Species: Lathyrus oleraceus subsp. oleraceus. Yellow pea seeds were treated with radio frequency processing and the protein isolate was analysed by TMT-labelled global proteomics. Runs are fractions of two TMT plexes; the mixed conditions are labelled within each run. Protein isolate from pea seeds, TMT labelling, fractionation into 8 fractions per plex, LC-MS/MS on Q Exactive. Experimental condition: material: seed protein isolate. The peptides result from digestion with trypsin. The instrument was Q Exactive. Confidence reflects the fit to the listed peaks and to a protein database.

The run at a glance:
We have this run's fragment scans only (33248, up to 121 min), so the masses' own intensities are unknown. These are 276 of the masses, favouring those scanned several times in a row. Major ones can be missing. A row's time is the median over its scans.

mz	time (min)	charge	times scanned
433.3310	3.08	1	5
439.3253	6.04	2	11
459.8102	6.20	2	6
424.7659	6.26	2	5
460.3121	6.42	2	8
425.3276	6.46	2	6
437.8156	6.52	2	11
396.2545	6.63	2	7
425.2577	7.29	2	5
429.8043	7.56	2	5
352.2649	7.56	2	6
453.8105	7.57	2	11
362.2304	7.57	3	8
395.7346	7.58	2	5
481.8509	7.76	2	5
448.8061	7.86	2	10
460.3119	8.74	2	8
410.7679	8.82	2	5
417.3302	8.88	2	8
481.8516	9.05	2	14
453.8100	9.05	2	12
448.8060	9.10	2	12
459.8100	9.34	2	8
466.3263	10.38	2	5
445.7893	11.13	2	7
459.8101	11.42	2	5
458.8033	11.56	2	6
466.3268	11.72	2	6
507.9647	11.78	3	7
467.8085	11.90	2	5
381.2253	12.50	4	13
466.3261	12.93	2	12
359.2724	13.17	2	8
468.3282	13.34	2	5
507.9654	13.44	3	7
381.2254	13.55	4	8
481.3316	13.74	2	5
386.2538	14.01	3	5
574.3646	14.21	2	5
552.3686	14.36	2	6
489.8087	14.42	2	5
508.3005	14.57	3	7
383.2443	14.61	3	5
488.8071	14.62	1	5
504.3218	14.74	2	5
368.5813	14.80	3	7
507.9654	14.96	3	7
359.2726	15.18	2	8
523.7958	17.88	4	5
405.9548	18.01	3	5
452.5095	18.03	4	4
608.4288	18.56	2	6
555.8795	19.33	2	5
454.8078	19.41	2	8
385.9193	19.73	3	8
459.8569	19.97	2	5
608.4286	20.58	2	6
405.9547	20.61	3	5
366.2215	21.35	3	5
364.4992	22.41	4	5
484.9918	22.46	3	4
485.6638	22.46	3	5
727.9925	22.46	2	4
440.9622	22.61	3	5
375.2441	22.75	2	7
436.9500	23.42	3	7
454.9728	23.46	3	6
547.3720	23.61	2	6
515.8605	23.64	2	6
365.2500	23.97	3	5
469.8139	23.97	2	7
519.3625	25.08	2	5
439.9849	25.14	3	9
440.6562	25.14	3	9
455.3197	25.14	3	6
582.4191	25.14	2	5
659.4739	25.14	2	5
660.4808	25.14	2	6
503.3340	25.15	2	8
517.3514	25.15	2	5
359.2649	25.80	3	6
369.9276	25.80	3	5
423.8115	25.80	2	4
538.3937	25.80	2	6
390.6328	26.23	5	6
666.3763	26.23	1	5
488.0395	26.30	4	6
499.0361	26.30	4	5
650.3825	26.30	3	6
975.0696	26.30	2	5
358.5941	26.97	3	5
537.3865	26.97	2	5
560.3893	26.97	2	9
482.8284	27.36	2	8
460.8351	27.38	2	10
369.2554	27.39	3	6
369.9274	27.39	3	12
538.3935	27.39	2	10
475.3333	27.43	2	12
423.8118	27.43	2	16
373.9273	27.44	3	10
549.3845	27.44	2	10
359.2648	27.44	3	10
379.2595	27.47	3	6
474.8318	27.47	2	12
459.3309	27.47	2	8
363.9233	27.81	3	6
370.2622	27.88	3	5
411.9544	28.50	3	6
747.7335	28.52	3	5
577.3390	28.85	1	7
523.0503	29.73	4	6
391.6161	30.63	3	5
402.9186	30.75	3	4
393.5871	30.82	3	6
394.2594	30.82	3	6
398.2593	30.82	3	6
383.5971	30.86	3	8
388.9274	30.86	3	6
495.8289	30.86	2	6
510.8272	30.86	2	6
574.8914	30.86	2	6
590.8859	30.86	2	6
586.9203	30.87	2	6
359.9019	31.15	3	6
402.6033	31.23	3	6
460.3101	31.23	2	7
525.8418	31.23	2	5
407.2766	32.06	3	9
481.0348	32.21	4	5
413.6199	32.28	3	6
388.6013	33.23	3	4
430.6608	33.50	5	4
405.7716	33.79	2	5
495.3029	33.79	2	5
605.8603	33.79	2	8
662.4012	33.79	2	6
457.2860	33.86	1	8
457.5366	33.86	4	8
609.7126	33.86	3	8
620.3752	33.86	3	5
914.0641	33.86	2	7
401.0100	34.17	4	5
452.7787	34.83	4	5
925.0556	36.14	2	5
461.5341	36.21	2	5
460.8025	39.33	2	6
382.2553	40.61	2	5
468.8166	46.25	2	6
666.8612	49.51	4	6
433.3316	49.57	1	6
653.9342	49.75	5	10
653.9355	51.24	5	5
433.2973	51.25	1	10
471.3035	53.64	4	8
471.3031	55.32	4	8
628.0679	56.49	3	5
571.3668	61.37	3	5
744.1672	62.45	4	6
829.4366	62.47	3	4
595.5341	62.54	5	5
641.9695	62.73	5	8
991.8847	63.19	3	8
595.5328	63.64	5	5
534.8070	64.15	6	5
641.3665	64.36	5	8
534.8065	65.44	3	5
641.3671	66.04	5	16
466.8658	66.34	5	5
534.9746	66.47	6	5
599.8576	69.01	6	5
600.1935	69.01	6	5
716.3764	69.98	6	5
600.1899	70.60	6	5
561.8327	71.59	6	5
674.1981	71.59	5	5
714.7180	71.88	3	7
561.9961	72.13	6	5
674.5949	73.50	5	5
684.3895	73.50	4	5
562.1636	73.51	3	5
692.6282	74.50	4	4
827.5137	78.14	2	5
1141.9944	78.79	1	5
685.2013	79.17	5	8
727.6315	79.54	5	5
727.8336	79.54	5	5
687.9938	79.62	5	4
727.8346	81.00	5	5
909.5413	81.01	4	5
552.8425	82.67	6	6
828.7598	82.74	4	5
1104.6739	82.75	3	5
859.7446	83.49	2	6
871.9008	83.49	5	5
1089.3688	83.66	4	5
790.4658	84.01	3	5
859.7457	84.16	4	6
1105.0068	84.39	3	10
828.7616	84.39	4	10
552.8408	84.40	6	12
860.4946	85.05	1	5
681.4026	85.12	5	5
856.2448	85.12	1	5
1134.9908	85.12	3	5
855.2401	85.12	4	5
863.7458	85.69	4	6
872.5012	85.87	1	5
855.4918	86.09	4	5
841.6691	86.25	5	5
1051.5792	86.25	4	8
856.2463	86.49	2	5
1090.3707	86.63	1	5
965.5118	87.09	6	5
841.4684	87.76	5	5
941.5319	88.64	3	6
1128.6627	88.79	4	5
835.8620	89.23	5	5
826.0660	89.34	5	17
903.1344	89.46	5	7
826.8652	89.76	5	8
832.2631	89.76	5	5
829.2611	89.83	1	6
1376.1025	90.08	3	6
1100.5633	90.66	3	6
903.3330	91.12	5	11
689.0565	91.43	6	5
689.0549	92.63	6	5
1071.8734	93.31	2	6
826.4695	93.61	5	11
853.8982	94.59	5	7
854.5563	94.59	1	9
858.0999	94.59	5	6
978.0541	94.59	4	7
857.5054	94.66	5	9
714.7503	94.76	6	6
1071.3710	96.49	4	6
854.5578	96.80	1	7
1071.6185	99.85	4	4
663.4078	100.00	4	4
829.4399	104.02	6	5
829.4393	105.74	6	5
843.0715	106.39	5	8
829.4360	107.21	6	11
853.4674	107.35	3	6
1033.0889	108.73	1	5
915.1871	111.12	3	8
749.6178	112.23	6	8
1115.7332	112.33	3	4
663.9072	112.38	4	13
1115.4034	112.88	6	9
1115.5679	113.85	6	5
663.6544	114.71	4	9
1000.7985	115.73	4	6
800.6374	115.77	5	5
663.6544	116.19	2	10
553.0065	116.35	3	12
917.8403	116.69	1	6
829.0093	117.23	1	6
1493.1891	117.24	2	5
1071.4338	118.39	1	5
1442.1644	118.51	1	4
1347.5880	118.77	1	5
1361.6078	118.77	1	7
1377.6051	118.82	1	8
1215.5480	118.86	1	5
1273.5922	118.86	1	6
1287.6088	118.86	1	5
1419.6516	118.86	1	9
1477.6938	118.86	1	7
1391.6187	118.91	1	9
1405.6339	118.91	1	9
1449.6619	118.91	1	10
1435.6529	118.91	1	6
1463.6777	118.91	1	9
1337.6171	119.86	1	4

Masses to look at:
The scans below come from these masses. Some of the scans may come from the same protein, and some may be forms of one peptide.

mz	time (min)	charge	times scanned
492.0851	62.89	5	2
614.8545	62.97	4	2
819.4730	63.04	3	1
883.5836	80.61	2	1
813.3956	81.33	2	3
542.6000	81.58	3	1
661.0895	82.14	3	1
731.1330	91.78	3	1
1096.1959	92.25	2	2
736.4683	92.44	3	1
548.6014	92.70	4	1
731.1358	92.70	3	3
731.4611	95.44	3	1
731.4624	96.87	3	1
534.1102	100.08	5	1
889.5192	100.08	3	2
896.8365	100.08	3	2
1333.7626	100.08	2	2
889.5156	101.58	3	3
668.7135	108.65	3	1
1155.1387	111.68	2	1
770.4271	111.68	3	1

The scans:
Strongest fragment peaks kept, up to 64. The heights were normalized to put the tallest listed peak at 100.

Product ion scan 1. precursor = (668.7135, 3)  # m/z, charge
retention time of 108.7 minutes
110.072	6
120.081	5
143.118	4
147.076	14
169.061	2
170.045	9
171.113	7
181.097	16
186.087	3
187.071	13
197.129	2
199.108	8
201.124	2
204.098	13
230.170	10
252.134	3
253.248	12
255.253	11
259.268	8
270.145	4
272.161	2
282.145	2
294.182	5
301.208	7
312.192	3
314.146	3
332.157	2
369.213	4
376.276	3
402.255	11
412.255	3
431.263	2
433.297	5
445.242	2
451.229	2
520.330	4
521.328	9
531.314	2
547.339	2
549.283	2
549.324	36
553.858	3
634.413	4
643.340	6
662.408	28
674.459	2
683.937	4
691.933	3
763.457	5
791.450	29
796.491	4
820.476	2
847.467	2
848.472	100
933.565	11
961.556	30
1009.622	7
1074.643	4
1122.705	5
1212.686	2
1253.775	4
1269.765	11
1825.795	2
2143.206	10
Identified fragments: 848.472 b6, 549.324 b3, 961.556 b7, 791.450 b5, 662.408 b4, 181.097 int. PT-H2O, 147.076 y1, 204.098 y2, 187.071 y2-NH3, 933.565 a7, 402.255 b2, 230.170 cleaved tag, 521.328 a3, 199.108 int. PT, 171.113 int. GI, 301.208 b1, 643.340 y7, 294.182 int. LPT-H2O, 120.081 immonium F, 763.457 a5, 143.118 int. GI-CO, 634.413 a4, 1074.643 b8, 369.213 int. PTLG, 312.192 int. LPT, 186.087 y2-H2O, 314.146 y4-H2O, 201.124 int. IS, 820.476 a6, 332.157 y4, 445.242 y5, 531.314 b3-H2O, 272.161 int. TLG
Assignment: (tmt)-ATFLEGIISSLPTLGAGQ (secure, 99%)
From: Seed linoleate 9S-lipoxygenase-3 (LOX1.3, P09918)

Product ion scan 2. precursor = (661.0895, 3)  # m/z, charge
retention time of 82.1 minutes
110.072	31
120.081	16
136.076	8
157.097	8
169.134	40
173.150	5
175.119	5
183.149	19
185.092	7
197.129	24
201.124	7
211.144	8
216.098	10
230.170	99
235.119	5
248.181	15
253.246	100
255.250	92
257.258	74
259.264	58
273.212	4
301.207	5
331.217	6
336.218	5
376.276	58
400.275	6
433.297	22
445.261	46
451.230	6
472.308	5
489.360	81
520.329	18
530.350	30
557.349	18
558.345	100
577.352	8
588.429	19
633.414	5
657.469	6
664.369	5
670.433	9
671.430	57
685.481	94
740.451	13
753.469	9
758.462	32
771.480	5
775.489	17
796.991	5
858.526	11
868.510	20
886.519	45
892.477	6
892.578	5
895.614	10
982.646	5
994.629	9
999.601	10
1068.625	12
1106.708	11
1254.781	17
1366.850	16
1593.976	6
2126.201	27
Identified fragments: 558.345 b3, 230.170 cleaved tag, 685.481 y4, 489.360 y2, 376.276 y1, 671.430 b4, 445.261 b2, 886.519 b6, 169.134 int. PV-CO, 758.462 b5, 530.350 a3, 197.129 int. PV, 868.510 b6-H2O, 183.149 int. PL-CO, 588.429 y3, 740.451 b5-H2O, 1068.625 b8-H2O, 858.526 a6, 895.614 y6, 999.601 b7, 216.098 int. SQ, 157.097 int. SP-CO, 211.144 int. PL, 185.092 int. SP, 201.124 int. LS, 331.217 b1, 982.646 y7
Assignment: (tmt)-TNILSQISPLPVLK(tmt) (secure, 99%)
From: Seed linoleate 9S-lipoxygenase-3 (LOX1.3, P09918)

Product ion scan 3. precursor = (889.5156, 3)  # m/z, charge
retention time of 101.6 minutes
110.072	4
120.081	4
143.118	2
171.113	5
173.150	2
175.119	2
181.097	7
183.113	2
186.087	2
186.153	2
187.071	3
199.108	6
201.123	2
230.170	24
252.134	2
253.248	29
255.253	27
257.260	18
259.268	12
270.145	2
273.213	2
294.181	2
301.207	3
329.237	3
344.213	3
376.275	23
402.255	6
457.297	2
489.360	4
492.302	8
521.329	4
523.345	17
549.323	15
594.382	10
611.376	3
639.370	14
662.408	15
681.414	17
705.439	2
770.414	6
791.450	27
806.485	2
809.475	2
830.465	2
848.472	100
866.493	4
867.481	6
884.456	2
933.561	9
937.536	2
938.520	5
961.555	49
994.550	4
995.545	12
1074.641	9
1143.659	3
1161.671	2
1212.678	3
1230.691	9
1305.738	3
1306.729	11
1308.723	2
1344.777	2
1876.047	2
Compared with scan 1, this peptide measures about 662.41 Da heavier. The peaks in common include scan 1's b1, b2, b3, b4, b5, b6, b7 and b8. Moved by the same mass: that scan's y1 to 809.475 (y5 here), y2 to 866.493 (y6 here), y4 to 994.550 (y8 here), y7 to 1305.738 (y11 here).
Identified fragments: 848.472 b6, 961.555 b7, 791.450 b5, 230.170 cleaved tag, 376.275 y1, 523.345 y2, 681.414 y4, 549.323 b3, 662.408 b4, 594.382 y3, 933.561 a7, 1230.691 b10-H2O, 1074.641 b8, 181.097 int. PT-H2O, 199.108 int. PT, 402.255 b2, 171.113 int. GI, 866.493 y6, 521.329 a3, 120.081 immonium F, 994.550 y8, 1305.738 y11, 301.207 b1, 187.071 int. EG, 1143.659 b9-H2O, 186.087 int. GQ, 143.118 int. GI-CO, 1161.671 b9, 830.465 b6-H2O, 809.475 y5, 201.123 int. IS, 273.213 a1, 183.113 int. IS-H2O, 937.536 y7
Assignment: (tmt)-ATFLEGIISSLPTLGAGQSAFK(tmt) (secure, 99%)
From: Seed linoleate 9S-lipoxygenase-3 (LOX1.3, P09918)

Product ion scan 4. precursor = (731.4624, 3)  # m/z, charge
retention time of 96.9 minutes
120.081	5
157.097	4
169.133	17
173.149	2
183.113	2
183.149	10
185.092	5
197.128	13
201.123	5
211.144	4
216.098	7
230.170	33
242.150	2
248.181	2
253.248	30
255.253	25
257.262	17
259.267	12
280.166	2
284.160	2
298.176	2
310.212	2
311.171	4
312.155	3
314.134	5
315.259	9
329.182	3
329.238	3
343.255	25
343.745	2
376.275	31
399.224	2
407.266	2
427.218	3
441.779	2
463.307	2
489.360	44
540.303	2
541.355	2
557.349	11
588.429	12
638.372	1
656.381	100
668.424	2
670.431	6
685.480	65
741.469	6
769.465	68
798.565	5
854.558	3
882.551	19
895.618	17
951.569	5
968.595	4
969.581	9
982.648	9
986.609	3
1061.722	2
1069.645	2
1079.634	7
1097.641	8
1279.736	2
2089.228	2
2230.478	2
Compared with scan 2, the neutral mass is about 211.12 Da heavier. Recurring here: scan 2's y1, y2, y3, y4, y6 and y7. Moved by the same mass: that scan's b2 to 656.381 (b4 here), b3 to 769.465 (b5 here), b4 to 882.551 (b6 here), b5 to 969.581 (b7 here), b6 to 1097.641 (b8 here).
Identified fragments: 656.381 b4, 769.465 b5, 685.480 y4, 489.360 y2, 230.170 cleaved tag, 376.275 y1, 343.255 b1, 882.551 b6, 895.618 y6, 169.133 int. PV-CO, 197.128 int. PV, 588.429 y3, 183.149 int. PL-CO, 982.648 y7, 969.581 b7, 315.259 a1, 1097.641 b8, 216.098 int. SQ, 1079.634 b8-H2O, 741.469 a5, 951.569 b7-H2O, 314.134 int. PTN(deam), 201.123 int. LS, 798.565 y5, 185.092 int. SP, 211.144 int. PL, 311.171 int. LSQ-H2O, 157.097 int. SP-CO, 427.218 int. PTN(deam)I, 854.558 a6, 329.182 int. LSQ, 280.166 int. ISP-H2O, 541.355 b3, 183.113 int. LS-H2O, 298.176 int. ISP, 1069.645 a8, 540.303 int. PTN(deam)IL, 310.212 int. LPV, 242.150 int. QI, 407.266 int. PLPV, 1279.736 b10-H2O, 638.372 b4-H2O
Assignment: (tmt)-LPTN(deam)ILSQISPLPVLK(tmt) (secure, 99%)
From: Seed linoleate 9S-lipoxygenase-3 (LOX1.3, P09918)

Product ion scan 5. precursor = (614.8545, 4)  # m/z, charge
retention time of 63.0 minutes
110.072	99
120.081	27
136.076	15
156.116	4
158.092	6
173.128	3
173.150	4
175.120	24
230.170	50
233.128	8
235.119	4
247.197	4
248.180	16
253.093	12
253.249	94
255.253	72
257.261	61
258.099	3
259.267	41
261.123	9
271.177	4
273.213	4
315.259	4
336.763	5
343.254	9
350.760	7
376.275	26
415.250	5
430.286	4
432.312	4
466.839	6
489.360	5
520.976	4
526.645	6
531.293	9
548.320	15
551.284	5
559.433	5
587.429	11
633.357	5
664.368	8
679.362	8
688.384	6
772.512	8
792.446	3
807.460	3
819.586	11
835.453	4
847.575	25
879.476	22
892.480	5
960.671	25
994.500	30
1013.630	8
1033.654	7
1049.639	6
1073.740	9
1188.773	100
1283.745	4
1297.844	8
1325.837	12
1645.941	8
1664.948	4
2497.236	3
Identified fragments: 1188.773 b6, 110.072 immonium H, 230.170 cleaved tag, 994.500 y8, 120.081 immonium F, 847.575 b3, 960.671 b4, 175.120 y1, 879.476 y7, 136.076 immonium Y, 548.320 y4, 253.093 int. DH, 1325.837 b7, 587.429 b1, 819.586 a3, 1073.740 b5, 531.293 y4-NH3, 261.123 int. PY, 1297.844 a7, 679.362 y5, 233.128 int. PY-CO, 350.760 b2²⁺, 526.645 b9³⁺, 158.092 y1-NH3, 559.433 a1, 1664.948 b10, 271.177 y2-NH3, 792.446 y6
Assignment: (tmt)-K(tmt)LFLLDHHDSIMPYLR (favoured, 65%); (tmt)-K(tmt)LFILDHHDSLMPYLR (outside chance, 35%)
Mass alone cannot separate the I and L versions.
From: Seed linoleate 9S-lipoxygenase-3 (LOX1.3, P09918)

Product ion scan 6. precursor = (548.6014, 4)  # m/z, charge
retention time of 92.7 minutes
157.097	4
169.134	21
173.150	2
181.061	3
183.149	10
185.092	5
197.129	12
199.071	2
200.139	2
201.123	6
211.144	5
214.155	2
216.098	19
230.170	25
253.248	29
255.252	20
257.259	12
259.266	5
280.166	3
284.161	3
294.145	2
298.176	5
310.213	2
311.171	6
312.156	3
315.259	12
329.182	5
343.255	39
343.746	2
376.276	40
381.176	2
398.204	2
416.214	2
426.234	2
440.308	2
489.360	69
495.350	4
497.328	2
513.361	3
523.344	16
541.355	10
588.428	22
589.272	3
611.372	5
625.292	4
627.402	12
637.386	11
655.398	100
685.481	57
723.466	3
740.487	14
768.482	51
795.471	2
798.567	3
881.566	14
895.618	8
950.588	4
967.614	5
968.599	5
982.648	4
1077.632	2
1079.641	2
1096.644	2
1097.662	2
Compared with scan 4, the neutral mass is about 0.99 Da lighter. Shared peaks include scan 4's b3, y1, y2, y3, y4, y5, y6 and y7. Moved by the same mass: that scan's b4 to 655.398, b5 to 768.482, b6 to 881.566, b7 to 968.599.
Identified fragments: 655.398 b4, 489.360 y2, 685.481 y4, 768.482 b5, 376.276 y1, 343.255 b1, 230.170 cleaved tag, 588.428 y3, 169.134 int. PV-CO, 216.098 int. TN, 523.344 b3-H2O, 740.487 a5, 881.566 b6, 197.129 int. PV, 315.259 a1, 627.402 a4, 637.386 b4-H2O, 541.355 b3, 183.149 int. PL-CO, 895.618 y6, 311.171 int. TNI-H2O, 201.123 int. LS, 968.599 b7, 329.182 int. TNI, 185.092 int. SP, 211.144 int. PL, 298.176 int. ISP, 982.648 y7, 950.588 b7-H2O, 157.097 int. SP-CO, 798.567 y5, 513.361 a3, 280.166 int. ISP-H2O, 416.214 int. SQIS, 310.213 int. LPV, 426.234 int. PTNI, 440.308 b2
Assignment: (tmt)-LPTNILSQISPLPVLK(tmt) (secure, 99%)
From: Seed linoleate 9S-lipoxygenase-3 (LOX1.3, P09918)

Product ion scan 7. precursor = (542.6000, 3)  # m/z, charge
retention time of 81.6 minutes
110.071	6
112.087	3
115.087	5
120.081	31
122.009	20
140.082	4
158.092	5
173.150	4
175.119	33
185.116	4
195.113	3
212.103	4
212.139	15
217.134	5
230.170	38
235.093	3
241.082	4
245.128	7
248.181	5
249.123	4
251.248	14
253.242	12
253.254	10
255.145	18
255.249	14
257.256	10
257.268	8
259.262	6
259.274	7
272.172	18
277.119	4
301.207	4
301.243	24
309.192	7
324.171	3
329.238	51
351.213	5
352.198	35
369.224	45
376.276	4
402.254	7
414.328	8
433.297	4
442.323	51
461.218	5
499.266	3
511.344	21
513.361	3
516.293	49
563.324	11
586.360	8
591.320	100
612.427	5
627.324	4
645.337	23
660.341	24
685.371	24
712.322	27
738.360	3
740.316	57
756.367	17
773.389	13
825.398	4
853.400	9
Identified fragments: 591.320 b3, 740.316 b4, 442.323 b2, 329.238 b1, 516.293 y4, 369.224 y3, 230.170 cleaved tag, 352.198 y3-NH3, 175.119 y1, 120.081 immonium F, 712.322 a4, 301.243 a1, 645.337 y5, 272.172 y2, 255.145 y2-NH3, 756.367 y6-NH3, 773.389 y6, 563.324 a3, 853.400 b5, 414.328 a2, 245.128 int. FP, 217.134 int. FP-CO, 351.213 y3-H2O, 158.092 y1-NH3, 185.116 y3²⁺, 249.123 int. EF-CO, 277.119 int. EF, 627.324 y5-H2O, 499.266 y4-NH3, 195.113 int. PP, 112.087 immonium R-NH3
Assignment: [+229.1629]-VIC[+45.9877]C[+45.9877]LQEFPPR (probable, 90%)
From: Seed linoleate 9S-lipoxygenase-3 (LOX1.3, P09918)

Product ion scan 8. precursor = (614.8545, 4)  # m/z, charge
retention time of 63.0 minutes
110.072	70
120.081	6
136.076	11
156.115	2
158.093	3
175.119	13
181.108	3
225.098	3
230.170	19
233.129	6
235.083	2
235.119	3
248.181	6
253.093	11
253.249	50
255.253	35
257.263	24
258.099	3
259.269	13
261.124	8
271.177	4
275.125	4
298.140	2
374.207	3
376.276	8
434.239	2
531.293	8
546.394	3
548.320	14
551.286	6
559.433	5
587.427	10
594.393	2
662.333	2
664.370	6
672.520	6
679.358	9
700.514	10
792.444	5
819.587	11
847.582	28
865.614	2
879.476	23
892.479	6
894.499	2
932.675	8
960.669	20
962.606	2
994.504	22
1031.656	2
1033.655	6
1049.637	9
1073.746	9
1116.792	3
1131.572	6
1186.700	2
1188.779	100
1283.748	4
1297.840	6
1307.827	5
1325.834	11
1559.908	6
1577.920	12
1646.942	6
Identified fragments: 1188.779 b6, 110.072 immonium H, 847.582 b3, 879.476 y7, 994.504 y8, 960.669 b4, 230.170 cleaved tag, 548.320 y4, 175.119 y1, 1577.920 b9, 819.587 a3, 253.093 int. DH, 136.076 immonium Y, 1325.834 b7, 700.514 b2, 587.427 b1, 679.358 y5, 1073.746 b5, 261.124 int. PY, 531.293 y4-NH3, 932.675 a4, 672.520 a2, 1297.840 a7, 1559.908 b9-H2O, 233.129 int. PY-CO, 1646.942 b10-H2O, 120.081 immonium F, 1131.572 y9, 1307.827 b7-H2O, 792.444 y6, 559.433 a1, 271.177 y2-NH3, 275.125 int. HH, 158.093 y1-NH3, 374.207 int. PYL, 225.098 int. DH-CO, 662.333 y5-NH3, 434.239 y3-NH3
Assignment: (tmt)-K(tmt)LFLLDHHDSIMPYLR (favoured, 65%); (tmt)-K(tmt)LFILDHHDSLMPYLR (outside chance, 35%)
Mass alone cannot separate the I and L versions.
From: Seed linoleate 9S-lipoxygenase-3 (LOX1.3, P09918)

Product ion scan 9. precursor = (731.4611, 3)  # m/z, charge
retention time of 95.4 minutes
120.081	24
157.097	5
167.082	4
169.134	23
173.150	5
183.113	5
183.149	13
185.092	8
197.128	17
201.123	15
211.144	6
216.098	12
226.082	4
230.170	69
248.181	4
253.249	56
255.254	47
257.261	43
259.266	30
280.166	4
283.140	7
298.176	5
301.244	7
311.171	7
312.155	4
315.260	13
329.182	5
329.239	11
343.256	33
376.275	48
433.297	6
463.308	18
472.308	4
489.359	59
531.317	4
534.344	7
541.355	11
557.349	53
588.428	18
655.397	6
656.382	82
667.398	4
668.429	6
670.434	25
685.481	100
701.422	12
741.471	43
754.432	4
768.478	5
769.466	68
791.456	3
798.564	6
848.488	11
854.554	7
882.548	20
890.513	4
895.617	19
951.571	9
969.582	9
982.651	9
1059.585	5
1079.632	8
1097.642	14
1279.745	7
Same precursor as scan 4. The peaks in common include scan 4's b8, y1, y2, y3, y4, y5, y6 and y7.
Identified fragments: 685.481 y4, 656.382 b4, 230.170 cleaved tag, 769.466 b5, 489.359 y2, 376.275 y1, 741.471 a5, 343.256 b1, 169.134 int. PV-CO, 882.548 b6, 895.617 y6, 588.428 y3, 197.128 int. PV, 201.123 int. LS, 1097.642 b8, 315.260 a1, 183.149 int. PL-CO, 216.098 int. SQ, 541.355 b3, 951.571 b7-H2O, 969.582 b7, 982.651 y7, 185.092 int. SP, 1079.632 b8-H2O, 854.554 a6, 1279.745 b10-H2O, 311.171 int. LSQ-H2O, 211.144 int. PL, 798.564 y5, 157.097 int. SP-CO, 329.182 int. LSQ, 183.113 int. LS-H2O, 298.176 int. ISP, 280.166 int. ISP-H2O, 167.082 int. SP-H2O
Assignment: (tmt)-LPTN(deam)ILSQISPLPVLK(tmt) (secure, 99%)
From: Seed linoleate 9S-lipoxygenase-3 (LOX1.3, P09918)

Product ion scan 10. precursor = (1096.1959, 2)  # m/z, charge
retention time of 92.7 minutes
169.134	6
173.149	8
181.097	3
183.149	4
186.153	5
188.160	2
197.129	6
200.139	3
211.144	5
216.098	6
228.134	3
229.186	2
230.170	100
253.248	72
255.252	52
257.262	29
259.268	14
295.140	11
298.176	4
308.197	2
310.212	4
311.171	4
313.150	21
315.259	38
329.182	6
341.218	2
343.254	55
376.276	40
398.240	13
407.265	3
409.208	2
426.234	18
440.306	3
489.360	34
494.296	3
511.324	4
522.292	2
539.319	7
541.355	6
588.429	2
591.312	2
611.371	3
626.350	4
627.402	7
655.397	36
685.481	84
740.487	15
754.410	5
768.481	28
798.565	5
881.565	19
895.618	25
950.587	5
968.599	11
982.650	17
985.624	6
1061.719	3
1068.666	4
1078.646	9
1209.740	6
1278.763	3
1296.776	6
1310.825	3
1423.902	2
Same neutral mass as scan 6, at another charge and at about the same time. Recurring here: that scan's b7, y1, y2, y3, y4, y5, y6 and y7.
Identified fragments: 230.170 cleaved tag, 685.481 y4, 343.254 b1, 376.276 y1, 315.259 a1, 655.397 b4, 489.360 y2, 768.481 b5, 895.618 y6, 313.150 int. PTN, 881.565 b6, 426.234 int. PTNI, 982.650 y7, 740.487 a5, 968.599 b7, 295.140 int. PTN-H2O, 1078.646 b8-H2O, 627.402 a4, 539.319 int. PTNIL, 197.129 int. PV, 216.098 int. TN, 1296.776 b10, 1209.740 b9, 329.182 int. TNI, 169.134 int. PV-CO, 541.355 b3, 798.565 y5, 211.144 int. PL, 950.587 b7-H2O, 626.350 int. PTNILS, 298.176 int. ISP, 311.171 int. TNI-H2O, 183.149 int. PL-CO, 310.212 int. LPV, 200.139 int. NI-CO, 228.134 int. NI, 407.265 int. PLPV, 1278.763 b10-H2O, 440.306 b2, 1310.825 y10, 308.197 int. PLP, 341.218 int. NIL, 1423.902 y11, 588.429 y3
Assignment: (tmt)-LPTNILSQISPLPVLK(tmt) (secure, 99%)
From: Seed linoleate 9S-lipoxygenase-3 (LOX1.3, P09918)

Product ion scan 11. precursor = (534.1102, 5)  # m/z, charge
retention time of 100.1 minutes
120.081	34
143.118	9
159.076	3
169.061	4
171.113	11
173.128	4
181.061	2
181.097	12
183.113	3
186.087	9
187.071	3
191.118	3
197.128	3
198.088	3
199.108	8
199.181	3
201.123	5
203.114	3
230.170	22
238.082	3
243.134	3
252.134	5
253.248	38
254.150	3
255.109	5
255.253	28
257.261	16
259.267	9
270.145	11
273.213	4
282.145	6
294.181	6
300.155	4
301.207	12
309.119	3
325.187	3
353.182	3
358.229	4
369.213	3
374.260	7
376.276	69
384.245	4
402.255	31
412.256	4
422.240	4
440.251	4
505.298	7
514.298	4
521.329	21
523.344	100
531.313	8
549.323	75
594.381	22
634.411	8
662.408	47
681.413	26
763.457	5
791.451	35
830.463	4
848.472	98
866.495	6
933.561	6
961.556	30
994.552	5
Same neutral mass as scan 3, in a different charge state, but 2 min earlier. The peaks in common include that scan's b6, b7, y1, y2, y3, y4, y6 and y8.
Identified fragments: 523.344 y2, 848.472 b6, 549.323 b3, 376.276 y1, 662.408 b4, 791.451 b5, 120.081 immonium F, 402.255 b2, 961.556 b7, 681.413 y4, 594.381 y3, 230.170 cleaved tag, 521.329 a3, 301.207 b1, 181.097 int. PT-H2O, 171.113 int. GI, 186.087 int. GQ, 143.118 int. GI-CO, 531.313 b3-H2O, 634.411 a4, 199.108 int. PT, 374.260 a2, 933.561 a7, 282.145 int. LEG-H2O, 866.495 y6, 763.457 a5, 994.552 y8, 201.123 int. IS, 440.251 int. PTLGA, 169.061 int. EG-H2O, 273.213 a1, 173.128 int. IS-CO, 384.245 b2-H2O, 300.155 int. LEG, 830.463 b6-H2O, 183.113 int. IS-H2O, 187.071 int. EG, 369.213 int. PTLG, 159.076 int. SA, 243.134 int. LE
Assignment: (tmt)-ATFLEGIISSLPTLGAGQSAFK(tmt) (secure, 99%)
From: Seed linoleate 9S-lipoxygenase-3 (LOX1.3, P09918)

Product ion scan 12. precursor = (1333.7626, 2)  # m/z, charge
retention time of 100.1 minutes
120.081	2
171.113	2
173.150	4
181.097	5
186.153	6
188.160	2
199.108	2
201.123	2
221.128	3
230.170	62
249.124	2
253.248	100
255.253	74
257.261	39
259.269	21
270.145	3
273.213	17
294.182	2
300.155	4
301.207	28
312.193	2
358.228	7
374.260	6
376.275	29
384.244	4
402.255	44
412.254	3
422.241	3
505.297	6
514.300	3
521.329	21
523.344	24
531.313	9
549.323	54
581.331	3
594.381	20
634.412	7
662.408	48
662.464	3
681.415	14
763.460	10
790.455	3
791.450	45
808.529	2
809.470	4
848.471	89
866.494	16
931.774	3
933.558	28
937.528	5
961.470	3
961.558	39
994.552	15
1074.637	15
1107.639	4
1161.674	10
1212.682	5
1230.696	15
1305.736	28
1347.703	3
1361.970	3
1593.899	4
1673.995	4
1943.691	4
The same neutral mass as scan 11, in a different charge state and at about the same time. Recurring here: scan 11's b6, b7, y1, y2, y3, y4, y6 and y8.
Identified fragments: 848.471 b6, 230.170 cleaved tag, 549.323 b3, 662.408 b4, 791.450 b5, 402.255 b2, 961.558 b7, 376.275 y1, 301.207 b1, 1305.736 y11, 933.558 a7, 523.344 y2, 521.329 a3, 594.381 y3, 273.213 a1, 866.494 y6, 1230.696 b10-H2O, 994.552 y8, 1074.637 b8, 681.415 y4, 763.460 a5, 1161.674 b9, 531.313 b3-H2O, 634.412 a4, 374.260 a2, 181.097 int. PT-H2O, 937.528 y7, 384.244 b2-H2O, 809.470 y5, 1107.639 y9, 300.155 int. LEG, 221.128 int. TF-CO, 294.182 int. LPT-H2O, 199.108 int. PT, 120.081 immonium F, 249.124 int. TF, 201.123 int. IS, 171.113 int. GI, 312.193 int. LPT
Assignment: (tmt)-ATFLEGIISSLPTLGAGQSAFK(tmt) (secure, 99%)
From: Seed linoleate 9S-lipoxygenase-3 (LOX1.3, P09918)

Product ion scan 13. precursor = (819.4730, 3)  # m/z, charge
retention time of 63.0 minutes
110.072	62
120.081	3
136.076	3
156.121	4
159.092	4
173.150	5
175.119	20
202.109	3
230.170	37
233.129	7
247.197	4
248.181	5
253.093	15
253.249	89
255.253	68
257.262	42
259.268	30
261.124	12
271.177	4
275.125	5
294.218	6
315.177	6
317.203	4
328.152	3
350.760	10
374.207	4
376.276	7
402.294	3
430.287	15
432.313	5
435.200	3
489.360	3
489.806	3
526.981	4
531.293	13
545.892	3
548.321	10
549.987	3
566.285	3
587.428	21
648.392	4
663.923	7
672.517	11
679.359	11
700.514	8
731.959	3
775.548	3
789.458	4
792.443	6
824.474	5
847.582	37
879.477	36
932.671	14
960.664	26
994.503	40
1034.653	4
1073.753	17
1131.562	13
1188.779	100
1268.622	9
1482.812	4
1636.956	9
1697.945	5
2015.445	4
Identified fragments: 1188.779 b6, 110.072 immonium H, 994.503 y8, 230.170 cleaved tag, 847.582 b3, 879.477 y7, 960.664 b4, 587.428 b1, 175.119 y1, 1073.753 b5, 253.093 int. DH, 932.671 a4, 1131.562 y9, 531.293 y4-NH3, 261.124 int. PY, 672.517 a2, 679.359 y5, 548.321 y4, 350.760 b2²⁺, 1268.622 y10, 700.514 b2, 233.129 int. PY-CO, 792.443 y6, 294.218 b1²⁺, 824.474 b10-NH3²⁺, 275.125 int. HH, 789.458 b9²⁺, 374.207 int. PYL, 271.177 y2-NH3, 566.285 y9²⁺, 136.076 immonium Y, 120.081 immonium F
Assignment: (tmt)-K(tmt)LFLLDHHDSIMPYLR (favoured, 65%); (tmt)-K(tmt)LFILDHHDSLMPYLR (outside chance, 35%)
Mass alone cannot separate the I and L versions.
From: Seed linoleate 9S-lipoxygenase-3 (LOX1.3, P09918)

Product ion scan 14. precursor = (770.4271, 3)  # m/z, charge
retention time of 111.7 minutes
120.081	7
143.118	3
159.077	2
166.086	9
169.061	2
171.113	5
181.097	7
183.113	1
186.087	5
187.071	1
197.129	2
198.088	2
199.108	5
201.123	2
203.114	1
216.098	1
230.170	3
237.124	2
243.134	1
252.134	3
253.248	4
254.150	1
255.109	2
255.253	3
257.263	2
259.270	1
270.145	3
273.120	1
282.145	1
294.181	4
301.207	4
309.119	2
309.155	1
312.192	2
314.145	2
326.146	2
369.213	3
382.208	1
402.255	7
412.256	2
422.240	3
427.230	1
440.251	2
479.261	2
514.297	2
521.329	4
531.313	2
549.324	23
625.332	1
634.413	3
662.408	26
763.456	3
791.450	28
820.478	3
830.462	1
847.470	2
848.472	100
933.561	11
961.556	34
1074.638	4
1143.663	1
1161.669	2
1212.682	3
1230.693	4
Relative to scan 1, the neutral mass is about 305.14 Da heavier. Recurring here: scan 1's b1, b2, b3, b4, b5, b6, b7 and b8.
Identified fragments: 848.472 b6, 961.556 b7, 791.450 b5, 662.408 b4, 549.324 b3, 933.561 a7, 166.086 y1, 402.255 b2, 120.081 immonium F, 181.097 int. PT-H2O, 186.087 int. GQ, 199.108 int. PT, 171.113 int. GI, 294.181 int. LPT-H2O, 301.207 b1, 1074.638 b8, 521.329 a3, 1230.693 b10-H2O, 230.170 cleaved tag, 634.413 a4, 369.213 int. PTLG, 820.478 a6, 763.456 a5, 143.118 int. GI-CO, 159.077 int. SA, 237.124 y2, 255.109 int. GQS-H2O, 440.251 int. PTLGA, 201.123 int. IS, 198.088 int. QS-H2O, 312.192 int. LPT, 314.145 int. GAGQ, 1161.669 b9, 531.313 b3-H2O, 169.061 int. EG-H2O, 273.120 int. GQS, 830.462 b6-H2O, 1143.663 b9-H2O, 216.098 int. QS, 183.113 int. IS-H2O, 243.134 int. LE, 187.071 int. EG
Assignment: (tmt)-ATFLEGIISSLPTLGAGQSAF (secure, 99%)
From: Seed linoleate 9S-lipoxygenase-3 (LOX1.3, P09918)

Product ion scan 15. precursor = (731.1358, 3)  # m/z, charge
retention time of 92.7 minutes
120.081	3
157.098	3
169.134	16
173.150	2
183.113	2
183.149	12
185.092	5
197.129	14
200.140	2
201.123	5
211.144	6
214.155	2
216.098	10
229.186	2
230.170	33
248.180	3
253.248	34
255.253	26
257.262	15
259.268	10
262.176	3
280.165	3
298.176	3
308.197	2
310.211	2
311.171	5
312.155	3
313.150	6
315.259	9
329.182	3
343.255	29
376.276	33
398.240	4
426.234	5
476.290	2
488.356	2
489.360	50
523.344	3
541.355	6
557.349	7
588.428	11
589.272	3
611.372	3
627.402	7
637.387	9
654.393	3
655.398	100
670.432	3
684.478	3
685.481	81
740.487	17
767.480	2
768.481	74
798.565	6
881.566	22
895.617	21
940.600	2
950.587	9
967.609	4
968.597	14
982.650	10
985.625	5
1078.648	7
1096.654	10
Same neutral mass as scan 10, in a different charge state and at about the same time. Recurring here: that scan's b7, y1, y2, y3, y4, y5, y6 and y7.
Identified fragments: 655.398 b4, 685.481 y4, 768.481 b5, 489.360 y2, 376.276 y1, 230.170 cleaved tag, 343.255 b1, 881.566 b6, 895.617 y6, 740.487 a5, 169.134 int. PV-CO, 197.129 int. PV, 968.597 b7, 183.149 int. PL-CO, 588.428 y3, 216.098 int. TN, 982.650 y7, 1096.654 b8, 950.587 b7-H2O, 637.387 b4-H2O, 315.259 a1, 1078.648 b8-H2O, 627.402 a4, 313.150 int. PTN, 541.355 b3, 211.144 int. PL, 798.565 y5, 201.123 int. LS, 185.092 int. SP, 311.171 int. TNI-H2O, 426.234 int. PTNI, 157.098 int. SP-CO, 280.165 int. ISP-H2O, 329.182 int. TNI, 298.176 int. ISP, 523.344 b3-H2O, 310.211 int. LPV, 308.197 int. PLP, 940.600 a7, 183.113 int. LS-H2O
Assignment: (tmt)-LPTNILSQISPLPVLK(tmt) (secure, 99%)
From: Seed linoleate 9S-lipoxygenase-3 (LOX1.3, P09918)

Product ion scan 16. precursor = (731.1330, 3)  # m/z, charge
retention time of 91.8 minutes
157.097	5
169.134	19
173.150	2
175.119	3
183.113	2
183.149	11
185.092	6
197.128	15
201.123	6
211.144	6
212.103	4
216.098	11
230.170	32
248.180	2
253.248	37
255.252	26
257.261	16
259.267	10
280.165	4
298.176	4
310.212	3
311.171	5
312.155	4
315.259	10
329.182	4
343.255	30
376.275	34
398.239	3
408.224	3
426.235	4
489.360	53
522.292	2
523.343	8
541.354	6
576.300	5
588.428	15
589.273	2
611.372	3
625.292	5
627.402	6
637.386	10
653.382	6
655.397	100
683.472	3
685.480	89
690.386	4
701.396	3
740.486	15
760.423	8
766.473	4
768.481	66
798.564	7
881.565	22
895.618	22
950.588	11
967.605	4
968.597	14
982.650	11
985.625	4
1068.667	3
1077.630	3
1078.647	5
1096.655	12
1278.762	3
The same neutral mass as scan 10, in a different charge state. Shared peaks include scan 10's b7, y1, y2, y3, y4, y5, y6 and y7.
Identified fragments: 655.397 b4, 685.480 y4, 768.481 b5, 489.360 y2, 376.275 y1, 230.170 cleaved tag, 343.255 b1, 895.618 y6, 881.565 b6, 169.134 int. PV-CO, 197.128 int. PV, 588.428 y3, 740.486 a5, 968.597 b7, 1096.655 b8, 183.149 int. PL-CO, 982.650 y7, 950.588 b7-H2O, 216.098 int. TN, 637.386 b4-H2O, 315.259 a1, 523.343 b3-H2O, 798.564 y5, 185.092 int. SP, 211.144 int. PL, 541.354 b3, 201.123 int. LS, 627.402 a4, 157.097 int. SP-CO, 1078.647 b8-H2O, 311.171 int. TNI-H2O, 329.182 int. TNI, 426.235 int. PTNI, 298.176 int. ISP, 280.165 int. ISP-H2O, 310.212 int. LPV, 1068.667 a8, 1278.762 b10-H2O, 183.113 int. LS-H2O
Assignment: (tmt)-LPTNILSQISPLPVLK(tmt) (secure, 99%)
From: Seed linoleate 9S-lipoxygenase-3 (LOX1.3, P09918)

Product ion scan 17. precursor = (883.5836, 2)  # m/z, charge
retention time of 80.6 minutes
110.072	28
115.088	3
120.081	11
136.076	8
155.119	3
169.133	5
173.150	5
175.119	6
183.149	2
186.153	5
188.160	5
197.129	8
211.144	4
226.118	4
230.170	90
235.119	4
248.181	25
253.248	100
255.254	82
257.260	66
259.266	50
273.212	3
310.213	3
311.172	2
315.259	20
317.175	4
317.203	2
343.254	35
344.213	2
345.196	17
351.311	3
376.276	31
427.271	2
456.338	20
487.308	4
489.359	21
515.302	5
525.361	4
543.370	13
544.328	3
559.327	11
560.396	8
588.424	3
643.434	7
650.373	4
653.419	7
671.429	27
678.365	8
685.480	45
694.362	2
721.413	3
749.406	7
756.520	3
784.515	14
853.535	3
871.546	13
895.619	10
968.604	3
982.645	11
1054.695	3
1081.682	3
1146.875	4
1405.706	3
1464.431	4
Against scan 2, this peptide measures about 215.09 Da lighter. The peaks in common include scan 2's y1, y2, y3, y4, y6 and y7. Shifted by that mass: that scan's b3 to 343.254 (b1 here), b4 to 456.338 (b2 here), b5 to 543.370 (b3 here), b6 to 671.429 (b4 here), b7 to 784.515 (b5 here).
Identified fragments: 230.170 cleaved tag, 685.480 y4, 343.254 b1, 376.276 y1, 671.429 b4, 489.359 y2, 315.259 a1, 456.338 b2, 784.515 b5, 871.546 b6, 543.370 b3, 982.645 y7, 895.619 y6, 653.419 b4-H2O, 643.434 a4, 525.361 b3-H2O, 1081.682 b8, 853.535 b6-H2O, 968.604 b7, 588.424 y3, 756.520 a5, 310.213 int. LPV
Assignment: (tmt)-ILSQISPLPVLK(tmt) (secure, 99%)
From: Seed linoleate 9S-lipoxygenase-3 (LOX1.3, P09918)

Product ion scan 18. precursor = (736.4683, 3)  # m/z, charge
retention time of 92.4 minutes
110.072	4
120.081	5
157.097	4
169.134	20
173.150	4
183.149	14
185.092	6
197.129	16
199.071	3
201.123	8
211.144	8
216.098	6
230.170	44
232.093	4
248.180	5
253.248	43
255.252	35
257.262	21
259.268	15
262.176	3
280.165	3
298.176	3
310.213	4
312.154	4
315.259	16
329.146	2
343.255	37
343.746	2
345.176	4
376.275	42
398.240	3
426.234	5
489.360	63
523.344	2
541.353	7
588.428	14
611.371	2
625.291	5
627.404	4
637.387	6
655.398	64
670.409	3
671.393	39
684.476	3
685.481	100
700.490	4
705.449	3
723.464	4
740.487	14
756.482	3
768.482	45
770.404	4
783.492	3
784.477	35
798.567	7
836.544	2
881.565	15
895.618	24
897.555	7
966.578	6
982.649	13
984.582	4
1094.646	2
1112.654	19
Identified fragments: none
Assignment: none found

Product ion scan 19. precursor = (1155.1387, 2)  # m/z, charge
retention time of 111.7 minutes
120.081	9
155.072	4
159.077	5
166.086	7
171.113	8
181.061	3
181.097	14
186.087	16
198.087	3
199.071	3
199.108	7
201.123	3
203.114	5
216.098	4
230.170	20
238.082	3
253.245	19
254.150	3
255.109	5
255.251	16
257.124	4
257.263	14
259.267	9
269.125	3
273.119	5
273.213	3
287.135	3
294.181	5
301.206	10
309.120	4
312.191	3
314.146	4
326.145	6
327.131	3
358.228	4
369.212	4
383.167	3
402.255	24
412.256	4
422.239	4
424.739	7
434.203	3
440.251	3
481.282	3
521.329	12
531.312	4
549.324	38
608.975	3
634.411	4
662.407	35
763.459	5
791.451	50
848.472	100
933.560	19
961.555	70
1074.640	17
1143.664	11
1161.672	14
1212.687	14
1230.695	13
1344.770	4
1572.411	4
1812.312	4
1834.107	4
Same neutral mass as scan 14, at another charge and at about the same time. The peaks in common include scan 14's b3, b4, b5, b6, b7, b8, b9 and y1.
Identified fragments: 848.472 b6, 961.555 b7, 791.451 b5, 549.324 b3, 662.407 b4, 402.255 b2, 230.170 cleaved tag, 933.560 a7, 1074.640 b8, 186.087 int. GQ, 1161.672 b9, 181.097 int. PT-H2O, 1230.695 b10-H2O, 521.329 a3, 1143.664 b9-H2O, 301.206 b1, 120.081 immonium F, 171.113 int. GI, 166.086 y1, 199.108 int. PT, 763.459 a5, 294.181 int. LPT-H2O, 159.077 int. SA, 255.109 int. GQS-H2O, 273.119 int. GQS, 634.411 a4, 369.212 int. PTLG, 257.124 int. AGQ, 314.146 int. GAGQ, 216.098 int. QS, 531.312 b3-H2O, 273.213 a1, 312.191 int. LPT, 201.123 int. IS, 434.203 y4-H2O, 198.087 int. QS-H2O, 287.135 int. QSA, 440.251 int. PTLGA, 269.125 int. QSA-H2O
Assignment: (tmt)-ATFLEGIISSLPTLGAGQSAF (secure, 99%)
From: Seed linoleate 9S-lipoxygenase-3 (LOX1.3, P09918)

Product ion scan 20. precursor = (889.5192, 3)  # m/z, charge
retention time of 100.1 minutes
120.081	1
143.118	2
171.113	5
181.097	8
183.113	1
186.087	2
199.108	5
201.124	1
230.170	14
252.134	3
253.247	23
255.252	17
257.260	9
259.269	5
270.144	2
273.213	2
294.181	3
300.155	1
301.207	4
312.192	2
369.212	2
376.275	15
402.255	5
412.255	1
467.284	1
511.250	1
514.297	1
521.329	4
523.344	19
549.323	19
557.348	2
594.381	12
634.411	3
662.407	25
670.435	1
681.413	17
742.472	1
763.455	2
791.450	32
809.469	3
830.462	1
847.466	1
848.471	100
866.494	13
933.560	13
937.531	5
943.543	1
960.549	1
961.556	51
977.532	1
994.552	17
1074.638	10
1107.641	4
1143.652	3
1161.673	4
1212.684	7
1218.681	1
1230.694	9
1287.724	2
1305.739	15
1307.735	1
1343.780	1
The same precursor as scan 3, but 2 min earlier. The peaks in common include scan 3's y2, y3, y4, y5, y6, y7, y8 and y11.
Identified fragments: 848.471 b6, 961.556 b7, 791.450 b5, 662.407 b4, 549.323 b3, 523.344 y2, 994.552 y8, 681.413 y4, 376.275 y1, 1305.739 y11, 230.170 cleaved tag, 866.494 y6, 933.560 a7, 594.381 y3, 1074.638 b8, 1230.694 b10-H2O, 181.097 int. PT-H2O, 402.255 b2, 937.531 y7, 199.108 int. PT, 171.113 int. GI, 521.329 a3, 301.207 b1, 1161.673 b9, 1107.641 y9, 294.181 int. LPT-H2O, 809.469 y5, 634.411 a4, 1143.652 b9-H2O, 143.118 int. GI-CO, 1287.724 y11-H2O, 186.087 int. GQ, 369.212 int. PTLG, 273.213 a1, 763.455 a5, 312.192 int. LPT, 830.462 b6-H2O, 120.081 immonium F, 201.124 int. IS, 977.532 y8-NH3, 300.155 int. LEG, 1343.780 b11-H2O, 183.113 int. IS-H2O, 943.543 b7-H2O
Assignment: (tmt)-ATFLEGIISSLPTLGAGQSAFK(tmt) (probable, 90%)
From: Seed linoleate 9S-lipoxygenase-3 (LOX1.3, P09918)

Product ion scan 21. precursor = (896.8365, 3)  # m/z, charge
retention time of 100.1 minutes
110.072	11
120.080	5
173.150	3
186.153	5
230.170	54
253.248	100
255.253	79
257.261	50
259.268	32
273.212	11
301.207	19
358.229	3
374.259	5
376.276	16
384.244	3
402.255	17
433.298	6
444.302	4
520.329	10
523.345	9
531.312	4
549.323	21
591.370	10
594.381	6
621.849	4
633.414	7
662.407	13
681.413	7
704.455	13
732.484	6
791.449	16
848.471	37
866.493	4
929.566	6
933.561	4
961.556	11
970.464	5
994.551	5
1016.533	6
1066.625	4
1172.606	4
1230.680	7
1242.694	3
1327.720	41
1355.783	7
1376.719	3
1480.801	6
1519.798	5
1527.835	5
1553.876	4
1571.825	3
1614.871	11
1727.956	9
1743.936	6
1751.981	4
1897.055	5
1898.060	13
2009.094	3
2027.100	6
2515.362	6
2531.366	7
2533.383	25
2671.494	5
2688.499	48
Identified fragments: none
Assignment: not identified

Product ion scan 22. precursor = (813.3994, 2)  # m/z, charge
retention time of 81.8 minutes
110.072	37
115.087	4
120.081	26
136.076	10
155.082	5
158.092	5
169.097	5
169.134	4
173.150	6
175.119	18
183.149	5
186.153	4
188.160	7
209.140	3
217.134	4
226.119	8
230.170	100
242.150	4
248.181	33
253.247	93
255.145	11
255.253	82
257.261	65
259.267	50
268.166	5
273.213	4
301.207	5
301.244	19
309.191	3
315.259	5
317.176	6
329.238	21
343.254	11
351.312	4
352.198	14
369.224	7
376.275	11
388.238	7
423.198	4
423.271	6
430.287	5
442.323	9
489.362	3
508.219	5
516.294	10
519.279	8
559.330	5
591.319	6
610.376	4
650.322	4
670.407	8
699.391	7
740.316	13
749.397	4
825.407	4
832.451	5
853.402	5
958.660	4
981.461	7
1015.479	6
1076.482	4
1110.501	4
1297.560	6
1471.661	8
Same neutral mass as scan 7, at another charge and at about the same time. The peaks in common include scan 7's b1, b2, b3, b4, b5, y1, y3 and y4.
Identified fragments: 230.170 cleaved tag, 120.081 immonium F, 329.238 b1, 301.244 a1, 175.119 y1, 352.198 y3-NH3, 740.316 b4, 255.145 y2-NH3, 516.294 y4, 442.323 b2, 981.461 b6, 369.224 y3, 1297.560 y10, 591.319 b3, 853.402 b5, 158.092 y1-NH3, 1110.501 b7, 825.407 a5
Assignment: [+229.1629]-VIC[+45.9877]C[+45.9877]LQEFPPR (probable, 90%)
From: Seed linoleate 9S-lipoxygenase-3 (LOX1.3, P09918)

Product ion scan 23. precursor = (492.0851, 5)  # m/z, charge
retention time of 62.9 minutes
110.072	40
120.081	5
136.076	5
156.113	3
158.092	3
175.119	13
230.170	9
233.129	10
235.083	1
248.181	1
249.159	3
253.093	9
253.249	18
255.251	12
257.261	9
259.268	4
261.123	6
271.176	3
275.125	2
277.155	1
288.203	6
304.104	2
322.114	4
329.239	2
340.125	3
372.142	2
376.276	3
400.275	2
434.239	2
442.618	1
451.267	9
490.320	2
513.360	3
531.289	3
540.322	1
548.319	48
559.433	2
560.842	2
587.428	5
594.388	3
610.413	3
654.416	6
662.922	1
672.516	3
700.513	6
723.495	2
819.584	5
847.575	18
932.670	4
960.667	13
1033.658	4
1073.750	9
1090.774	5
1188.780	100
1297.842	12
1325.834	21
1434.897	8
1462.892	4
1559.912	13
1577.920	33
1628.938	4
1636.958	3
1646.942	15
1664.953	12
Identified fragments: 1188.780 b6, 548.319 y4, 110.072 immonium H, 1577.920 b9, 1325.834 b7, 847.575 b3, 1646.942 b10-H2O, 960.667 b4, 1559.912 b9-H2O, 175.119 y1, 1297.842 a7, 1664.953 b10, 233.129 int. PY-CO, 451.267 y3, 253.093 int. DH, 1073.750 b5, 230.170 cleaved tag, 1434.897 a8, 261.123 int. PY, 654.416 b7-H2O²⁺, 700.513 b2, 288.203 y2, 120.081 immonium F, 587.428 b1, 136.076 immonium Y, 819.584 a3, 1462.892 b8, 932.670 a4, 322.114 int. HDS-H2O, 158.092 y1-NH3, 271.176 y2-NH3, 249.159 int. YL-CO, 531.289 y4-NH3, 672.516 a2, 340.125 int. HDS, 1636.958 a10, 559.433 a1, 275.125 int. HH, 434.239 y3-NH3, 277.155 int. YL, 442.618 b7³⁺
Assignment: (tmt)-K(tmt)LFLLDHHDSIMPYLR (favoured, 65%); (tmt)-K(tmt)LFILDHHDSLMPYLR (outside chance, 35%)
Mass alone cannot separate the I and L versions.
From: Seed linoleate 9S-lipoxygenase-3 (LOX1.3, P09918)

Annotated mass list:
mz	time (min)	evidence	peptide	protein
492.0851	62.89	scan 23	(tmt)-K(tmt)LFLLDHHDSIMPYLR (I or L uncertain)	LOX1.3
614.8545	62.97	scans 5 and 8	(tmt)-K(tmt)LFLLDHHDSIMPYLR (I or L uncertain)	LOX1.3
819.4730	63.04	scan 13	(tmt)-K(tmt)LFLLDHHDSIMPYLR (I or L uncertain)	LOX1.3
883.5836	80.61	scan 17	(tmt)-ILSQISPLPVLK(tmt)	LOX1.3
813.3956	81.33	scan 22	[+229.1629]-VIC[+45.9877]C[+45.9877]LQEFPPR	LOX1.3
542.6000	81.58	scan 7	[+229.1629]-VIC[+45.9877]C[+45.9877]LQEFPPR	LOX1.3
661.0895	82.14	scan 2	(tmt)-TNILSQISPLPVLK(tmt)	LOX1.3
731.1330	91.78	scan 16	(tmt)-LPTNILSQISPLPVLK(tmt)	LOX1.3
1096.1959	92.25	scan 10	(tmt)-LPTNILSQISPLPVLK(tmt)	LOX1.3
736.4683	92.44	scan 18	not assigned	-
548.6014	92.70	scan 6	(tmt)-LPTNILSQISPLPVLK(tmt)	LOX1.3
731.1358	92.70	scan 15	(tmt)-LPTNILSQISPLPVLK(tmt)	LOX1.3
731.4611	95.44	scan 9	(tmt)-LPTN(deam)ILSQISPLPVLK(tmt)	LOX1.3
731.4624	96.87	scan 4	(tmt)-LPTN(deam)ILSQISPLPVLK(tmt)	LOX1.3
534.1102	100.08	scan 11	(tmt)-ATFLEGIISSLPTLGAGQSAFK(tmt)	LOX1.3
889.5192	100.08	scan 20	(tmt)-ATFLEGIISSLPTLGAGQSAFK(tmt)	LOX1.3
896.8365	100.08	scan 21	not assigned	-
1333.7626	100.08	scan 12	(tmt)-ATFLEGIISSLPTLGAGQSAFK(tmt)	LOX1.3
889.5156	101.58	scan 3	(tmt)-ATFLEGIISSLPTLGAGQSAFK(tmt)	LOX1.3
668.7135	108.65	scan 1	(tmt)-ATFLEGIISSLPTLGAGQ	LOX1.3
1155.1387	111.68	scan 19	(tmt)-ATFLEGIISSLPTLGAGQSAF	LOX1.3
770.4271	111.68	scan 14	(tmt)-ATFLEGIISSLPTLGAGQSAF	LOX1.3

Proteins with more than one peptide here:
- Scans 1, 2, 3, 4, 5, 6, 7, 8, 9, 10, 11, 12, 13, 14, 15, 16, 17, 19, 20, 22 and 23: 8 peptides of Seed linoleate 9S-lipoxygenase-3 (LOX1.3, P09918). These scans cover residues 82-103, 321-336, 380-390 and 427-442 of its 861 residues.